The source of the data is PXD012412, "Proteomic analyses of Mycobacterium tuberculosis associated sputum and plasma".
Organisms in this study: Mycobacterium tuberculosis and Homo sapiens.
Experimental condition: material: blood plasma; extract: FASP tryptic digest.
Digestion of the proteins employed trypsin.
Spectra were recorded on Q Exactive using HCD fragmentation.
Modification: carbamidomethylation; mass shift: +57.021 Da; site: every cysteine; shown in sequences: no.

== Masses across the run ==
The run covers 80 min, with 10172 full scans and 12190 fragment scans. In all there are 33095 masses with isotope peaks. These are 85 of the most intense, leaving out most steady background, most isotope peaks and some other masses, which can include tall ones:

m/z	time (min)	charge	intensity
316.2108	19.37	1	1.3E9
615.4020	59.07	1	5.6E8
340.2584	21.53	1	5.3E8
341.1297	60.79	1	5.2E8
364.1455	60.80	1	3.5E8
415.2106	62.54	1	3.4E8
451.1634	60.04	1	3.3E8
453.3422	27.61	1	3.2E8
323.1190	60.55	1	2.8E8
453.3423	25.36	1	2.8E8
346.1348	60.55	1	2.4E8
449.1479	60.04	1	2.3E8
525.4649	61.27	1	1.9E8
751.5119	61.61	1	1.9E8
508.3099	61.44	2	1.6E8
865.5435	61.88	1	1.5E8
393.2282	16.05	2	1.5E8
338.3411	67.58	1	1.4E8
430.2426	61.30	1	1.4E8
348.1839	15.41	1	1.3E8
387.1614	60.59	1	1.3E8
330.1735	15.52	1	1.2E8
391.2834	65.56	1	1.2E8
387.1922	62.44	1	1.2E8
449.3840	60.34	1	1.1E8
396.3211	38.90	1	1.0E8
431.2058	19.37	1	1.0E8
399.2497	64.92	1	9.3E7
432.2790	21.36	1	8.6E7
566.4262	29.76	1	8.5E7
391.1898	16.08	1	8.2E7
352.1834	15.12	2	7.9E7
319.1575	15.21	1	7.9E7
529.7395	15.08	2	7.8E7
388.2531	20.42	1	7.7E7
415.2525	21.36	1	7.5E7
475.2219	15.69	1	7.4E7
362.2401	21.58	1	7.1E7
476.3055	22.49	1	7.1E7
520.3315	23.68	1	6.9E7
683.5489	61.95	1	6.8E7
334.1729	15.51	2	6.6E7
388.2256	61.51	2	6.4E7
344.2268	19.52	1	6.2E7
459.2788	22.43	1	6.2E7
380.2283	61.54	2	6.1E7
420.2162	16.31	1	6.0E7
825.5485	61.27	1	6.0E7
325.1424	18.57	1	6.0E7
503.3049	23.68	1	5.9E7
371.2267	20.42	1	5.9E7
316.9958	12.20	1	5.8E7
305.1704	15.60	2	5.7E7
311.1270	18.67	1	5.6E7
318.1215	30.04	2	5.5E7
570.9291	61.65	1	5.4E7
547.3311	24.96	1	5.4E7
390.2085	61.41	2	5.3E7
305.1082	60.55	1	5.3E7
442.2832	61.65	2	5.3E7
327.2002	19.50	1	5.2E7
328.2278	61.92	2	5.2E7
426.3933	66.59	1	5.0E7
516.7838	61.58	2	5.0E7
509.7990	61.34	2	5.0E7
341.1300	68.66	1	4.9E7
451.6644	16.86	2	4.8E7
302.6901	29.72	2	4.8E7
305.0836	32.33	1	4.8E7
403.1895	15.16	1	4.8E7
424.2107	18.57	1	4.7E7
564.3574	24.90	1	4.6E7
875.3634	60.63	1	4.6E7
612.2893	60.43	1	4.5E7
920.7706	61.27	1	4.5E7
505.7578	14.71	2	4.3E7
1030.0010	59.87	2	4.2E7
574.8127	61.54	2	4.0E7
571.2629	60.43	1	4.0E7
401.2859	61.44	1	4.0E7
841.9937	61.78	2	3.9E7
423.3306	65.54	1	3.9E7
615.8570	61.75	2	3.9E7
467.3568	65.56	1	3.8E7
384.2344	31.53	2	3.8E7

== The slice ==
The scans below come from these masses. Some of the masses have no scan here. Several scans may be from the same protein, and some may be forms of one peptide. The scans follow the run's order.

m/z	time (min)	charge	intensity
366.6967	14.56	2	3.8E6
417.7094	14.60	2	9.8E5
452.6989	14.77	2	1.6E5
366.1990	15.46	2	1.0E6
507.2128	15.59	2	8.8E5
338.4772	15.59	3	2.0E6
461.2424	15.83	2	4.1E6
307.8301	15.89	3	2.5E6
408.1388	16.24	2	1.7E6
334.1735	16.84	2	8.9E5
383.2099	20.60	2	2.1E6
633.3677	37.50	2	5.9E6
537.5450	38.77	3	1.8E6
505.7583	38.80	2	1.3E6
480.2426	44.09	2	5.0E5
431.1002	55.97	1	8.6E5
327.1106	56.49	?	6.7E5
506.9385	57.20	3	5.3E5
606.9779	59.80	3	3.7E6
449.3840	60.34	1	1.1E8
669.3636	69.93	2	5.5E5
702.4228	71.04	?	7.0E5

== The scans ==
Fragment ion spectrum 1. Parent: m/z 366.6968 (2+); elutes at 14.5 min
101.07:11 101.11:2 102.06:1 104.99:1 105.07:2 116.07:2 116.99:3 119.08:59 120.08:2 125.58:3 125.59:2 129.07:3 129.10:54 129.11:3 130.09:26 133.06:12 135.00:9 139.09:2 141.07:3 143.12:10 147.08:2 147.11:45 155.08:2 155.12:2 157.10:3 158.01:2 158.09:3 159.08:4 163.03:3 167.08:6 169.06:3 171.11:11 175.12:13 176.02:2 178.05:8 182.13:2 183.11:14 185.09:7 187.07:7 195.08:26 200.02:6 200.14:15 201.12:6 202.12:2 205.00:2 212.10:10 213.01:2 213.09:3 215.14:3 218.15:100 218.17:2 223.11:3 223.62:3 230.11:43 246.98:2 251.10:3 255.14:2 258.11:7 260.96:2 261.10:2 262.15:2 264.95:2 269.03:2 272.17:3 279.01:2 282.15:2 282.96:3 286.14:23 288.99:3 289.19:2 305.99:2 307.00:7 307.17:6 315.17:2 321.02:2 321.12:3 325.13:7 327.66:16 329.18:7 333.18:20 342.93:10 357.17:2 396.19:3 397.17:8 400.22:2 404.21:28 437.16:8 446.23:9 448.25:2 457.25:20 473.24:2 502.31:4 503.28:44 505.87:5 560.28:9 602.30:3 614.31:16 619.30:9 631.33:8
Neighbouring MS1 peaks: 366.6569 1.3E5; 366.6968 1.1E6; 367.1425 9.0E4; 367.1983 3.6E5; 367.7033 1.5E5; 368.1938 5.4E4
Peptide: TQVADAK
How sure: 99%
Protein: Inter-alpha-trypsin inhibitor heavy chain H2 (ITIH2, P19823)
Annotation: 218.15 (y2); 129.10 (y1-H2O); 147.11 (y1); 503.28 (y5); 230.11 (b2); 404.21 (y4); 130.09 (y1-NH3); 286.14 (int. VAD); 333.18 (y3); 614.31 (y6-NH3); 200.14 (y2-H2O); 101.07 (Q immonium); 212.10 (b2-H2O); 329.18 (b3); 258.11 (int. ADA); 307.17 (y6-H2O 2+); 201.12 (y2-NH3); 213.09 (b2-NH3); 357.17 (int. VADA); 400.22 (b4); 101.11 (K immonium); 315.17 (y3-H2O); 202.12 (a2)

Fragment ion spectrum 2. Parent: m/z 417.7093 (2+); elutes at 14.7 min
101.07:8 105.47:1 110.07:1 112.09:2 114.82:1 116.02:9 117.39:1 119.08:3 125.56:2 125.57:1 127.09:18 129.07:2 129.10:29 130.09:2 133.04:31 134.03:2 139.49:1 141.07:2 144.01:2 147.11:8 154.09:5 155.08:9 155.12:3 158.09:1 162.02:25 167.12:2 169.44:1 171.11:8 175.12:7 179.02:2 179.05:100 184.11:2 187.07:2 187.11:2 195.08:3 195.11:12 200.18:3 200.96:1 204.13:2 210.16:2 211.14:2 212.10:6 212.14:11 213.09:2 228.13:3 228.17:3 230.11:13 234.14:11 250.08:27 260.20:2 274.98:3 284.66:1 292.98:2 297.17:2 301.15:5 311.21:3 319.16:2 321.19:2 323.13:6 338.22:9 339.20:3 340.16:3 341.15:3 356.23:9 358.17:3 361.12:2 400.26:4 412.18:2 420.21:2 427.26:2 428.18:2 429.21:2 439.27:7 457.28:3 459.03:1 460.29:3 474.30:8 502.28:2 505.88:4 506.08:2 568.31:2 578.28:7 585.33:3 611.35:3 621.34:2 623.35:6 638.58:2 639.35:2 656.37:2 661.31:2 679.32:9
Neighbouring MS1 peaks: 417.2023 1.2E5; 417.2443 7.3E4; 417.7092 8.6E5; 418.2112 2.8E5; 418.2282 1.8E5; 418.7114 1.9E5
Peptide: KVQTQAC
How sure: 98%
Protein: Complement component C8 alpha chain (C8A, P07357)
Annotation: 179.05 (y1); 133.04 (C(cam) immonium); 250.08 (y2); 338.22 (b3-H2O); 356.23 (b3); 101.07 (Q immonium); 439.27 (b4-H2O); 301.15 (int. TQA); 457.28 (b4); 358.17 (int. QTQ); 340.16 (int. QTQ-H2O); 585.33 (b5); 339.20 (b3-NH3); 228.17 (b2); 200.18 (a2); 656.37 (b6); 361.12 (y3-NH3); 639.35 (b6-NH3); 210.16 (b2-H2O); 429.21 (int. QTQA); 568.31 (b5-NH3); 211.14 (b2-NH3)

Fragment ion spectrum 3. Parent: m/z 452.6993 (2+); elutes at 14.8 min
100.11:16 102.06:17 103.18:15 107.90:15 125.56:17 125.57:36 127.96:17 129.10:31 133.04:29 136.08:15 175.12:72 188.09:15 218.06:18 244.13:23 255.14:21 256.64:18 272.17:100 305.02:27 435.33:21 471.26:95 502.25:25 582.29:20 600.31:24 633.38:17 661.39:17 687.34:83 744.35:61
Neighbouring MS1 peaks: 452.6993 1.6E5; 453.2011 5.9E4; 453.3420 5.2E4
Peptide: CGSEAQPR
How sure: 99%
Protein: Putative macrophage stimulating 1-like protein (MST1L, Q2TV78) (or a close relative)
Annotation: 272.17 (y2); 471.26 (y4); 687.34 (y6); 175.12 (y1); 744.35 (y7); 133.04 (a1); 600.31 (y5); 255.14 (y2-NH3); 218.06 (b2); 102.06 (E immonium)

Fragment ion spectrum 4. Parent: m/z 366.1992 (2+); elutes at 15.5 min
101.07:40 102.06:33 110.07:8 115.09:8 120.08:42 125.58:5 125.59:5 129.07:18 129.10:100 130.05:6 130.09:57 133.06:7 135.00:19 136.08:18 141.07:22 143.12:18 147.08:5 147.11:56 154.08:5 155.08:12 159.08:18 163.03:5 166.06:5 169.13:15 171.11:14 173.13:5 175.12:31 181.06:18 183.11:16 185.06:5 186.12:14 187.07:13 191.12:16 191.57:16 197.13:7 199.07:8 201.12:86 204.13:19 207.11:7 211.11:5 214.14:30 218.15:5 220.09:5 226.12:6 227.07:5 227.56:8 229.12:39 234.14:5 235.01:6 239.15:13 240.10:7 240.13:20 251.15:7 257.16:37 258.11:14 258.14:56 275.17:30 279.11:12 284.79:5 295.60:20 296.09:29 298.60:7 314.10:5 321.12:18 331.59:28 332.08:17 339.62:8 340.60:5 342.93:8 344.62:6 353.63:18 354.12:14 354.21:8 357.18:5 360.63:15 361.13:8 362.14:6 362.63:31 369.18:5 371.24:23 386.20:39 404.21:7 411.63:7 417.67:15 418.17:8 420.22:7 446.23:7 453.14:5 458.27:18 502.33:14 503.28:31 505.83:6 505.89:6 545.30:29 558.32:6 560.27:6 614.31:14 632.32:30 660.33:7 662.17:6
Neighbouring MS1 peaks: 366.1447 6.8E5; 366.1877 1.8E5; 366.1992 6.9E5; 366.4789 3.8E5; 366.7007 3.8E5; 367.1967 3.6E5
Peptide: VEVEAGK
How sure: 99%
Protein: Metal transporter CNNM2 (CNNM2, Q9H8M5) (or a close relative)
Annotation: 129.10 (y1-H2O); 201.12 (a2); 130.09 (y1-NH3); 258.14 (y3-NH3); 147.11 (y1); 229.12 (b2); 386.20 (y4-H2O); 257.16 (y3-H2O); 102.06 (E immonium); 503.28 (y5); 275.17 (y3); 632.32 (y6); 204.13 (y2); 258.11 (int. EAG); 186.12 (y2-H2O); 614.31 (y6-H2O); 404.21 (y4); 240.10 (int. EAG-H2O); 211.11 (b2-H2O); 357.18 (int. VEAG)

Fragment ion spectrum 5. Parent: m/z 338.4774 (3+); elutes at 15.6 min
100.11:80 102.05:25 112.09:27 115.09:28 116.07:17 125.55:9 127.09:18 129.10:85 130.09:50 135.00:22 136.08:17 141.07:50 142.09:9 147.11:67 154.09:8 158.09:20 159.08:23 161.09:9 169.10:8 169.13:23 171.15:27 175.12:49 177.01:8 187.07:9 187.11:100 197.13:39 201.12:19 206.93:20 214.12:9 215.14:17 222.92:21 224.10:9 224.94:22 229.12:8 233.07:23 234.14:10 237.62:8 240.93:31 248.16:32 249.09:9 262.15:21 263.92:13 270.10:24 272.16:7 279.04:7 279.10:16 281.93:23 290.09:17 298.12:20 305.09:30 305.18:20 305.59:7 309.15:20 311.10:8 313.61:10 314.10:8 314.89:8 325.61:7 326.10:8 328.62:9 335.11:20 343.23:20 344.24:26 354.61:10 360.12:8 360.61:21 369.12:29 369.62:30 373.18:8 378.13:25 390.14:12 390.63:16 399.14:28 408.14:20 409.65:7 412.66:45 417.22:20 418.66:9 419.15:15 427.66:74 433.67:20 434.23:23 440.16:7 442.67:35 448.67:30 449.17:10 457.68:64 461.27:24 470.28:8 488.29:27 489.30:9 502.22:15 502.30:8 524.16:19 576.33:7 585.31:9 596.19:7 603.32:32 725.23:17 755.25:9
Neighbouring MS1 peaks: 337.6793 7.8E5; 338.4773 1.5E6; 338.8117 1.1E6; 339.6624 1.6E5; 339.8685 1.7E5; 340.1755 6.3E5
Peptide: VVEEQESR with a calcium ion in place of two protons (+37.947 Da); the site is not settled
How sure: 90%
Protein: Complement C4-B (C4B, P0C0L5) (or a close relative)
Annotation: 457.68 (y7 2+); 175.12 (y1); 448.67 (y7-H2O 2+); 399.14 (y6-H2O 2+); 112.09 (R-NH3 immonium); 171.15 (a2); 102.05 (E immonium); 270.10 (y4-H2O 2+); 262.15 (y2); 408.14 (y6 2+); 158.09 (y1-NH3); 335.11 (y5-NH3 2+); 279.10 (y4 2+); 449.17 (y7-NH3 2+)

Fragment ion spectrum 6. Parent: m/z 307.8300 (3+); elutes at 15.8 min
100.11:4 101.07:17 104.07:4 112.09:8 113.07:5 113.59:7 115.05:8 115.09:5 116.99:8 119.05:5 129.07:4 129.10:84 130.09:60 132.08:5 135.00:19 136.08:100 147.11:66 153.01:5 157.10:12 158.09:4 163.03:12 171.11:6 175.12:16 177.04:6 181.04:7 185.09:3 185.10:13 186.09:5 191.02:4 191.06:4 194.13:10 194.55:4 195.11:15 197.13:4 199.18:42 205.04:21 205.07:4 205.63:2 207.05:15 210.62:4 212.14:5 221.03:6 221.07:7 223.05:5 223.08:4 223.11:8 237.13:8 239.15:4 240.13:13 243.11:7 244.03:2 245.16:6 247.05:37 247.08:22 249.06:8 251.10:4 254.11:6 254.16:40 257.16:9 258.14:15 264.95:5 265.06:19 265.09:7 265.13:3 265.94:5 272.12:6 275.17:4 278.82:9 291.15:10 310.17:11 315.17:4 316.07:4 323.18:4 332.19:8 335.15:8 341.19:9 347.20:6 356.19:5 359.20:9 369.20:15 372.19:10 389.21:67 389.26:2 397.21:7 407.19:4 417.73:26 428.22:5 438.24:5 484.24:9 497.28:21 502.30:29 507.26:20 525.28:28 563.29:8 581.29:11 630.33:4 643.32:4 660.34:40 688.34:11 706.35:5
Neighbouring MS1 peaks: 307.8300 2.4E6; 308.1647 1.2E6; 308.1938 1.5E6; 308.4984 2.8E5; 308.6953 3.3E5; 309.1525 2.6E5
Peptide: SPRPSSYK
How sure: 99%
Protein: Plasminogen (PLG, P00747)
Annotation: 136.08 (Y immonium); 129.10 (y1-H2O); 147.11 (y1); 130.09 (y1-NH3); 525.28 (b5); 417.73 (y7 2+); 497.28 (a5); 507.26 (b5-H2O); 369.20 (y6 2+); 157.10 (a2); 310.17 (y2); 688.34 (int. PRPSSY); 581.29 (y5); 291.15 (y5 2+); 278.82 (y7 3+); 341.19 (b3); 484.24 (y4); 112.09 (R-NH3 immonium); 397.21 (y3); 272.12 (int. PSS); 254.11 (int. PSS-H2O); 428.22 (int. RPSS); 438.24 (b4); 210.62 (b4-H2O 2+); 323.18 (b3-H2O); 185.09 (b2)

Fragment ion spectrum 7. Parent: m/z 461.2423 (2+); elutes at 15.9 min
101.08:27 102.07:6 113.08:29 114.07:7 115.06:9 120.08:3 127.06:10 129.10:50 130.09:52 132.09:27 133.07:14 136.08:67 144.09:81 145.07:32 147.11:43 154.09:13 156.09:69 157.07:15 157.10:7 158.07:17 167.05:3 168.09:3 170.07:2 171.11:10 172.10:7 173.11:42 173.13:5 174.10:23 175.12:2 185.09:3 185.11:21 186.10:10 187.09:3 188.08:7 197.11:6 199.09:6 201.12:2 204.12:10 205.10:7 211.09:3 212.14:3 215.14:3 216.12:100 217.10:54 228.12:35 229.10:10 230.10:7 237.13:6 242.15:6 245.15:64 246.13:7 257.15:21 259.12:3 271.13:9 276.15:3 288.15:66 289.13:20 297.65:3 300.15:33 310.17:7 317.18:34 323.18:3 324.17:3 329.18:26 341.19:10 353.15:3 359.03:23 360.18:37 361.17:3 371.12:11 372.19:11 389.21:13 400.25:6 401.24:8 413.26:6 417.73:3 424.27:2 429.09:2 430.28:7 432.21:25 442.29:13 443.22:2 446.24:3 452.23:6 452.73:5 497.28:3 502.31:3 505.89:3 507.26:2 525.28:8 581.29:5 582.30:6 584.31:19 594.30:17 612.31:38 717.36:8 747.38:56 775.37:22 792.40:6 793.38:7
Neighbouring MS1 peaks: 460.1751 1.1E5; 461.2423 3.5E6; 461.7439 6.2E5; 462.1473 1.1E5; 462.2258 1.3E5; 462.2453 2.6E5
The same neutral mass as scan 6, in a different charge state and at about the same time. Recurring here: that scan's b2, b3, b5, y1, y2, y5 and y7 2+.
Peptide: SPRPSSYK
How sure: 98%
Protein: Plasminogen (PLG, P00747)
Annotation: 136.08 (Y immonium); 747.38 (a7); 130.09 (y1-NH3); 129.10 (y1-H2O); 147.11 (y1); 612.31 (b6); 775.37 (b7); 584.31 (a6); 594.30 (b6-H2O); 341.19 (b3); 525.28 (b5); 157.10 (a2); 310.17 (y2); 452.23 (p-H2O 2+); 581.29 (y5); 452.73 (p-NH3 2+); 417.73 (y7 2+); 497.28 (a5); 185.09 (b2); 323.18 (b3-H2O); 324.17 (b3-NH3); 297.65 (b6-H2O 2+); 507.26 (b5-H2O)

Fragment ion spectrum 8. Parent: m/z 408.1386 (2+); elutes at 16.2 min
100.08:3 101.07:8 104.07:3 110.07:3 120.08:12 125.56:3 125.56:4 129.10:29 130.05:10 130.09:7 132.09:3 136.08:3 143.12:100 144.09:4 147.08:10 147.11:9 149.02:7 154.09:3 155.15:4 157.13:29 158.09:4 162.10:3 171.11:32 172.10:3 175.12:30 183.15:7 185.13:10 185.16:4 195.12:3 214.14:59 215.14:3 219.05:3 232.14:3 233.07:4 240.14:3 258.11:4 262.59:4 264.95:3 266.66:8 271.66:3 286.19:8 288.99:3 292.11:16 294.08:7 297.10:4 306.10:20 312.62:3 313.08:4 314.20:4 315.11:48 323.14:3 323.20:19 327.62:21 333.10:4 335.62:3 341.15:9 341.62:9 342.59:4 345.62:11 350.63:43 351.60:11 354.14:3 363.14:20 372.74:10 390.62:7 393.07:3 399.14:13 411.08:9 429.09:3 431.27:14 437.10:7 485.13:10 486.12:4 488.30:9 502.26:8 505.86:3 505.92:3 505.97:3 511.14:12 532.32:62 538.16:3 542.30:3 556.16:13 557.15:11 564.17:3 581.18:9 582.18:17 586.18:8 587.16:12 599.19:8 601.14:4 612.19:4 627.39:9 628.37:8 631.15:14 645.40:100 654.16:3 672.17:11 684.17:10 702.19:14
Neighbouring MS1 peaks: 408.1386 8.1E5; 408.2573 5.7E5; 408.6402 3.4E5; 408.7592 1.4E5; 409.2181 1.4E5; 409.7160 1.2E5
Peptide: not identified

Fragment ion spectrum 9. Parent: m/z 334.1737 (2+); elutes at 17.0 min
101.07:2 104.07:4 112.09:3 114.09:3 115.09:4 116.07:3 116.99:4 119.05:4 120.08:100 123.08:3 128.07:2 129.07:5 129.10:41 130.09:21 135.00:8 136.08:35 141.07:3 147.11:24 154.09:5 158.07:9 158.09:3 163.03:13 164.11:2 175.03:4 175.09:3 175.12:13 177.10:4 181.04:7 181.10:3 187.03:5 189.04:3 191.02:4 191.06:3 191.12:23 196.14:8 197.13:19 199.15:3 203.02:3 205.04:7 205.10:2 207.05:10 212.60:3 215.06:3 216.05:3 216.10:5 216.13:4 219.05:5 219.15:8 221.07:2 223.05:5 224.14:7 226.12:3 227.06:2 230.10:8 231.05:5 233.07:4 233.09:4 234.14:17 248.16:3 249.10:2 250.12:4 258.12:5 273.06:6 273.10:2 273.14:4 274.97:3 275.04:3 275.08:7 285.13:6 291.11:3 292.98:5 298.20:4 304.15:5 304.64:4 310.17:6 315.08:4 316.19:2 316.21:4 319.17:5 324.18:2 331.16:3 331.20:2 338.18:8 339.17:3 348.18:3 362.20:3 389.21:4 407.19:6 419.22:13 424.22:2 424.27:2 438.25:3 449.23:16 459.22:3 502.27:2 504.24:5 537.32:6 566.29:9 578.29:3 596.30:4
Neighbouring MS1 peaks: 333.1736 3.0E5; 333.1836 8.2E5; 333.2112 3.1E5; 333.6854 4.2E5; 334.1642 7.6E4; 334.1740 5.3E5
Peptide: TFGGGTK
How sure: 98%
Annotation: 120.08 (F immonium); 129.10 (y1-H2O); 147.11 (y1); 130.09 (y1-NH3); 419.22 (y5); 566.29 (y6); 216.10 (int. GGT); 248.16 (y2); 362.20 (y4)

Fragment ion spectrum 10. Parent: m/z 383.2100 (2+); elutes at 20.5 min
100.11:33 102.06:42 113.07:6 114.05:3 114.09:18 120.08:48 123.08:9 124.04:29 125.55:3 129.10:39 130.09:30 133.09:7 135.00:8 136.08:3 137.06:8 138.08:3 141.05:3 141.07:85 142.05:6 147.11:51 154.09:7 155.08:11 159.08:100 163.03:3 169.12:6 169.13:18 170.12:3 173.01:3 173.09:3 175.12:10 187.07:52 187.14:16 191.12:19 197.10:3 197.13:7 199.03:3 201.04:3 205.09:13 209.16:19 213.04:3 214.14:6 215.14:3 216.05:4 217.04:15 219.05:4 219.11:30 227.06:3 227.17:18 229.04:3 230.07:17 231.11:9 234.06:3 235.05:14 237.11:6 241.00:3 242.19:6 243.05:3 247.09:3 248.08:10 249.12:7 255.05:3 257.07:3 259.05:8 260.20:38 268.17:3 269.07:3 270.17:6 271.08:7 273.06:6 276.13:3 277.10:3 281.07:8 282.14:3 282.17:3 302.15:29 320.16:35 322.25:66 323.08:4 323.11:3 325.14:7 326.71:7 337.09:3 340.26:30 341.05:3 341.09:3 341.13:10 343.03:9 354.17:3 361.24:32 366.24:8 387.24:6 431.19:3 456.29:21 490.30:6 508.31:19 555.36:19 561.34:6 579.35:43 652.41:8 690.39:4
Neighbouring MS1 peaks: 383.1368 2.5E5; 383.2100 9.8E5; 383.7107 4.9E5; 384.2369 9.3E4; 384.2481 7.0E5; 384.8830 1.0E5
Peptide: GEAFTLK
How sure: 99%
Protein: Alpha-2-macroglobulin (A2M, P01023)
Annotation: 159.08 (a2); 187.07 (b2); 147.11 (y1); 120.08 (F immonium); 579.35 (y5); 102.06 (E immonium); 129.10 (y1-H2O); 260.20 (y2); 320.16 (int. AFT); 361.24 (y3); 130.09 (y1-NH3); 302.15 (int. AFT-H2O); 508.31 (y4); 242.19 (y2-H2O); 490.30 (y4-H2O); 561.34 (y5-H2O)

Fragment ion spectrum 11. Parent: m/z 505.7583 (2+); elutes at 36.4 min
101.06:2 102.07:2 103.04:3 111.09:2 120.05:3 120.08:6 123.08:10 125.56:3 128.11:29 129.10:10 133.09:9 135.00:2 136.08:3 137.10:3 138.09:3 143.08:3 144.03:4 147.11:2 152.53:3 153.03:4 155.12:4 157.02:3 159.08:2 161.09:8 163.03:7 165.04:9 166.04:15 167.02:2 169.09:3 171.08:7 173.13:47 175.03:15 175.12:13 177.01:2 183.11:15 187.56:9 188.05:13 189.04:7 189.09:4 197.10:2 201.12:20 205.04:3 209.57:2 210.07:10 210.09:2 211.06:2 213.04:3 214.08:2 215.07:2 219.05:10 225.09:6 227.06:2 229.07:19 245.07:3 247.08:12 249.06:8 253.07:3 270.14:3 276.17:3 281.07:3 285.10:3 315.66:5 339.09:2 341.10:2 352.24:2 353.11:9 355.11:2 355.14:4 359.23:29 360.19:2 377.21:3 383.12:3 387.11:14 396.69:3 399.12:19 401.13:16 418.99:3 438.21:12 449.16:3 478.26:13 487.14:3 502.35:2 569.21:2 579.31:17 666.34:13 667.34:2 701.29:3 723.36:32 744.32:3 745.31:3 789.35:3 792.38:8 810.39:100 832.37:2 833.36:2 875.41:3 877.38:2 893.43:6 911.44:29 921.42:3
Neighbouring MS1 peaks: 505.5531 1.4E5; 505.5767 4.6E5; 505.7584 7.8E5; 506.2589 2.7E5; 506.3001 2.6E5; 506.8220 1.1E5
Peptide: VTSGSTTTTR
How sure: 99%
Protein: Fibrinogen alpha chain (FGA, P02671)
Annotation: 810.39 (y8); 173.13 (a2); 723.36 (y7); 911.44 (y9); 201.12 (b2); 579.31 (y5); 183.11 (b2-H2O); 175.12 (y1); 666.34 (y6); 478.26 (y4); 161.09 (int. TS-CO); 792.38 (y8-H2O); 171.08 (int. TS-H2O); 893.43 (y9-H2O); 189.09 (int. TS); 377.21 (y3); 396.69 (y8-H2O 2+); 276.17 (y2); 270.14 (b3-H2O); 360.19 (y3-NH3)

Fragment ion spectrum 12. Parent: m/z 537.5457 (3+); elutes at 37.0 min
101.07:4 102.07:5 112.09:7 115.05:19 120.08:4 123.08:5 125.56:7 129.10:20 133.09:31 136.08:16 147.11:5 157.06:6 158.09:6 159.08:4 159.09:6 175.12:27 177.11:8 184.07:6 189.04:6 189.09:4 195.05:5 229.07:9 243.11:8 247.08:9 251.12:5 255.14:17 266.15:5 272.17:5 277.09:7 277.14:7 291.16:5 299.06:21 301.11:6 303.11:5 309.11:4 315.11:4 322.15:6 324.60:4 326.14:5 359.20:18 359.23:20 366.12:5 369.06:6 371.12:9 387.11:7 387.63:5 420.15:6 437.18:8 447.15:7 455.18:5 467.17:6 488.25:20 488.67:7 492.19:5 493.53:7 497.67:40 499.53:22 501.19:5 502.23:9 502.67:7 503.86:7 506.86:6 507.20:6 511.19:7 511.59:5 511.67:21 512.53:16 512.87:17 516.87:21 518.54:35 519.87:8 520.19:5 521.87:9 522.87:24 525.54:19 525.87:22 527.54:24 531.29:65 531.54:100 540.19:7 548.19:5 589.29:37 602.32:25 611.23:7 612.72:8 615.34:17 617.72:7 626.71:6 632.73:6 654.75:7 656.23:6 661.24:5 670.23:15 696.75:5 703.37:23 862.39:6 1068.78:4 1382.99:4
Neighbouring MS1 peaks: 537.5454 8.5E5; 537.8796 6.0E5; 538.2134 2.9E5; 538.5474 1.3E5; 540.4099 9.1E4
Peptide: GGSTSYGTGSETESPR and a calcium ion in place of two protons (+37.947 Da), position not fixed by the fragments
How sure: 90%
Protein: Fibrinogen alpha chain (FGA, P02671)
Annotation: 531.54 (p-H2O 3+); 589.29 (y5); 518.54 (y15 3+); 175.12 (y1); 499.53 (y14 3+); 488.25 (y4); 115.05 (b2); 359.20 (y3); 255.14 (y2-NH3); 136.08 (Y immonium); 112.09 (R-NH3 immonium); 654.75 (y12 2+); 611.23 (y11 2+); 158.09 (y1-NH3); 184.07 (b3-H2O); 501.19 (y9 2+); 492.19 (y9-H2O 2+); 272.17 (y2)

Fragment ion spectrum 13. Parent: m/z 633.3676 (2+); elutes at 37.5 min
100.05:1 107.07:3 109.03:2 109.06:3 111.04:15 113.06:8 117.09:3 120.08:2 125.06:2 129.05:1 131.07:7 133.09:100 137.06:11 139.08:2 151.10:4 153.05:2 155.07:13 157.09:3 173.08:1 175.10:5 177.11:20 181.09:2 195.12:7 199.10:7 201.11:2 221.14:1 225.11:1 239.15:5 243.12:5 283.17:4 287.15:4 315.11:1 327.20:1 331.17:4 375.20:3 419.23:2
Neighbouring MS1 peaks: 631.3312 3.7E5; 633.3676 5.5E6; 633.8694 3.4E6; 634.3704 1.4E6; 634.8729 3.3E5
Peptide: none found

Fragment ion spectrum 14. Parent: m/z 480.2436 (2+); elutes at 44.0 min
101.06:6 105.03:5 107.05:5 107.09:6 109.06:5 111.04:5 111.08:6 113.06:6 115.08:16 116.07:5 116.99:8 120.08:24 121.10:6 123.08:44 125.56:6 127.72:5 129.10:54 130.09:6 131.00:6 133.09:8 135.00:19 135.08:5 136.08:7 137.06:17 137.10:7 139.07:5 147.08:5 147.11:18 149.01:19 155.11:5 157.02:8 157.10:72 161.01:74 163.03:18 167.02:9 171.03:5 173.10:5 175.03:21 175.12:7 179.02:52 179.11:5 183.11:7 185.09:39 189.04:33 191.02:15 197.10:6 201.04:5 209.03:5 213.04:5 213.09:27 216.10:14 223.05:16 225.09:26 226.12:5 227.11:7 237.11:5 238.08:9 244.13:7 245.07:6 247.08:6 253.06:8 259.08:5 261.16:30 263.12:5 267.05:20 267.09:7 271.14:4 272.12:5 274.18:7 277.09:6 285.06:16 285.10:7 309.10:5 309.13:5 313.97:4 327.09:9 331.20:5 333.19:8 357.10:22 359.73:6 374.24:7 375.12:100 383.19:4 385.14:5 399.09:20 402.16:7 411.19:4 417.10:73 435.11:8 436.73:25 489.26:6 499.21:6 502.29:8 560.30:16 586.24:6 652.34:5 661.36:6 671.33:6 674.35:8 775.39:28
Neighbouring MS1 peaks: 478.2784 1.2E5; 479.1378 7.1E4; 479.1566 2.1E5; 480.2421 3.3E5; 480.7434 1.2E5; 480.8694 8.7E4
Peptide: SPSQADINK
How sure: 99%
Protein: Apolipoprotein B-100 (APOB, P04114)
Annotation: 157.10 (a2); 129.10 (y1-H2O); 185.09 (b2); 261.16 (y2); 775.39 (y7); 436.73 (y8 2+); 147.11 (y1); 560.30 (y5); 374.24 (y3); 244.13 (a3); 130.09 (y1-NH3); 489.26 (y4); 586.24 (b6); 671.33 (y6-NH3); 272.12 (b3)

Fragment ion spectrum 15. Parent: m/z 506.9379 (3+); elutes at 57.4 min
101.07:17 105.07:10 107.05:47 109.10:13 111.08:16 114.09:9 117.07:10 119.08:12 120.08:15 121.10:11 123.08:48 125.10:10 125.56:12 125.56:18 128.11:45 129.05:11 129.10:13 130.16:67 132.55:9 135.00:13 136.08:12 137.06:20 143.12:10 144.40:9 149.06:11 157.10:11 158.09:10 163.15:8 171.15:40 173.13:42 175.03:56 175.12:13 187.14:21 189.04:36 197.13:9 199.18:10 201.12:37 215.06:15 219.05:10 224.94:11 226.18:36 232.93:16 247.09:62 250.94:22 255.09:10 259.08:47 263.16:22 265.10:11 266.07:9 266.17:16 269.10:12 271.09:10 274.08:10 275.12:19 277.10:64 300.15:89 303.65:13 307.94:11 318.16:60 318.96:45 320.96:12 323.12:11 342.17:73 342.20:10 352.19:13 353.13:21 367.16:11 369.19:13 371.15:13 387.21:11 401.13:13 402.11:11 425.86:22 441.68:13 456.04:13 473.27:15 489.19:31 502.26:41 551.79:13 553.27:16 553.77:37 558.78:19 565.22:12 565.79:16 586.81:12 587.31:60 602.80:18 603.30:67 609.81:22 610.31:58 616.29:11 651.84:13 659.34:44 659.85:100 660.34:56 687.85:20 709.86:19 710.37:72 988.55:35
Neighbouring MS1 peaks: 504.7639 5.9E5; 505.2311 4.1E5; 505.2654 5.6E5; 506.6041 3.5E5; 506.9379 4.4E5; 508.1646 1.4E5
Peptide: no confident match

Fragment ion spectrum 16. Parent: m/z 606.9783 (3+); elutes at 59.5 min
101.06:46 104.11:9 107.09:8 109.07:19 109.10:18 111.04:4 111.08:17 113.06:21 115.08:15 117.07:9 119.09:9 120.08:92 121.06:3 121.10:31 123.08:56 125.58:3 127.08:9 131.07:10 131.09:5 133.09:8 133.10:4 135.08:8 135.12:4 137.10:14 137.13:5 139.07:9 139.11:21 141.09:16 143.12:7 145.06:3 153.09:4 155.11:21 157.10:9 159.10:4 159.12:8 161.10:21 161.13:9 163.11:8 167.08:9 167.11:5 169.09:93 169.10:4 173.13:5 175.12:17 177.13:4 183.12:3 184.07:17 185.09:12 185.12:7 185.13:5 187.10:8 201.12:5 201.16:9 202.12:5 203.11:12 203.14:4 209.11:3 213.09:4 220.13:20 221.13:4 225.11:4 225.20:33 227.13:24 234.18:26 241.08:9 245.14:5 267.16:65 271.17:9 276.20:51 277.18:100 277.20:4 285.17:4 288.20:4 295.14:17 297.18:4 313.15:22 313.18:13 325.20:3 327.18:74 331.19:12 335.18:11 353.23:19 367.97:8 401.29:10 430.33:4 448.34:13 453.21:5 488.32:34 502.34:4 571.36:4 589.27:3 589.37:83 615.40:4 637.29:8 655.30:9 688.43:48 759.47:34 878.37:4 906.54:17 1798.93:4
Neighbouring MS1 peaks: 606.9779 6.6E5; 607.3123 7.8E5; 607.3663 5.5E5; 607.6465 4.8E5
Peptide: [-17.0265]-QEPSQGTTTFAVTSILR
How sure: 99%
Protein: Immunoglobulin heavy constant alpha 1 (IGHA1, P01876)
Annotation: 120.08 (F immonium); 589.37 (y5); 688.43 (y6); 759.47 (y7); 488.32 (y4); 313.15 (int. PSQ); 175.12 (y1); 295.14 (int. PSQ-H2O); 906.54 (y8); 401.29 (y3); 241.08 (b2); 271.17 (y2-NH3); 288.20 (y2); 571.36 (y5-H2O); 213.09 (a2)

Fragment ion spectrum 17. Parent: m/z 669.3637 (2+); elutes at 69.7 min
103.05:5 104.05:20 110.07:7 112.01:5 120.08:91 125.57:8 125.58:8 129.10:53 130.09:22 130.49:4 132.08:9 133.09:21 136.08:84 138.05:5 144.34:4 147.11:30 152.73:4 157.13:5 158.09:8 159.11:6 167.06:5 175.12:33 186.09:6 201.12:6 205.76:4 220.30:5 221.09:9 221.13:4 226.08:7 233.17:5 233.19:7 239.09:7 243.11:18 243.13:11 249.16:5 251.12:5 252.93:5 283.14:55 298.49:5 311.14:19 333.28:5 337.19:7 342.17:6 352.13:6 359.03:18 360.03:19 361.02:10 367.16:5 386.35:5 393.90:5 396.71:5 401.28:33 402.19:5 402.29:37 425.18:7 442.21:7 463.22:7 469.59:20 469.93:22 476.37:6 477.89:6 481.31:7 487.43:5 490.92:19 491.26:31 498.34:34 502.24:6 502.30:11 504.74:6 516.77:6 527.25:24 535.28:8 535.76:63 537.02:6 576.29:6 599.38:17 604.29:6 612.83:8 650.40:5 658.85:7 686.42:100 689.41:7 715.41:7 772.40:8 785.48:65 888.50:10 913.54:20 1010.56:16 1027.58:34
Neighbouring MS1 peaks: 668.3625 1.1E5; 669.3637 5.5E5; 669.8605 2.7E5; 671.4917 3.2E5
Peptide: FYNQVSTPLLR
How sure: 99%
Protein: Inter-alpha-trypsin inhibitor heavy chain H2 (ITIH2, P19823)
Annotation: 686.42 (y6); 120.08 (F immonium); 136.08 (Y immonium); 785.48 (y7); 283.14 (a2); 498.34 (y4); 1027.58 (y9); 175.12 (y1); 401.28 (y3); 913.54 (y8); 311.14 (b2); 243.11 (int. NQ); 599.38 (y5); 1010.56 (y9-NH3); 158.09 (y1-NH3); 481.31 (y4-NH3); 425.18 (b3); 342.17 (int. NQV)

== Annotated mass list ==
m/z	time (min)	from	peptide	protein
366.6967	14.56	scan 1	TQVADAK	ITIH2
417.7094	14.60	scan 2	KVQTQAC	C8A
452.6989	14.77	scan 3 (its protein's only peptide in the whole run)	CGSEAQPR	MST1L (or a close relative) (rests on one peptide)
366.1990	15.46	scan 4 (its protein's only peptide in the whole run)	VEVEAGK	CNNM2 (or a close relative) (rests on one peptide)
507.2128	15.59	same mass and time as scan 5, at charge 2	VVEEQESR with a calcium ion in place of two protons (+37.947 Da) (unlocalised)	C4B (or a close relative)
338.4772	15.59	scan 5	VVEEQESR with a calcium ion in place of two protons (+37.947 Da); the site is not settled	C4B (or a close relative)
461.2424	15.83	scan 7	SPRPSSYK	PLG
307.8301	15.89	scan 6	SPRPSSYK	PLG
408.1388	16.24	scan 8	not assigned	-
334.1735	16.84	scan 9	TFGGGTK	-
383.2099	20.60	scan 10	GEAFTLK	A2M
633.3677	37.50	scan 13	likely an ethoxylated polymer, in a series with steps of C2H4O	-
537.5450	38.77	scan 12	GGSTSYGTGSETESPR plus a calcium ion in place of two protons (+37.947 Da), site not determined	FGA
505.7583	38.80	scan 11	VTSGSTTTTR	FGA
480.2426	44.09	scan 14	SPSQADINK	APOB
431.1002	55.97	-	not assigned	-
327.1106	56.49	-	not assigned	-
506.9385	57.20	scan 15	not assigned	-
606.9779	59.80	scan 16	[-17.0265]-QEPSQGTTTFAVTSILR	IGHA1
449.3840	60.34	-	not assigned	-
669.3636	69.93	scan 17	FYNQVSTPLLR	ITIH2
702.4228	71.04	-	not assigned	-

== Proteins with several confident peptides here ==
- Scans 1 and 17: 2 peptides of Inter-alpha-trypsin inhibitor heavy chain H2 (ITIH2, P19823). These scans cover residues 368-374 and 489-499 of its 946 residues.
- Scans 11 and 12: 2 peptides of Fibrinogen alpha chain (FGA, P02671). These scans cover residues 272-287 and 449-458 of its 866 residues.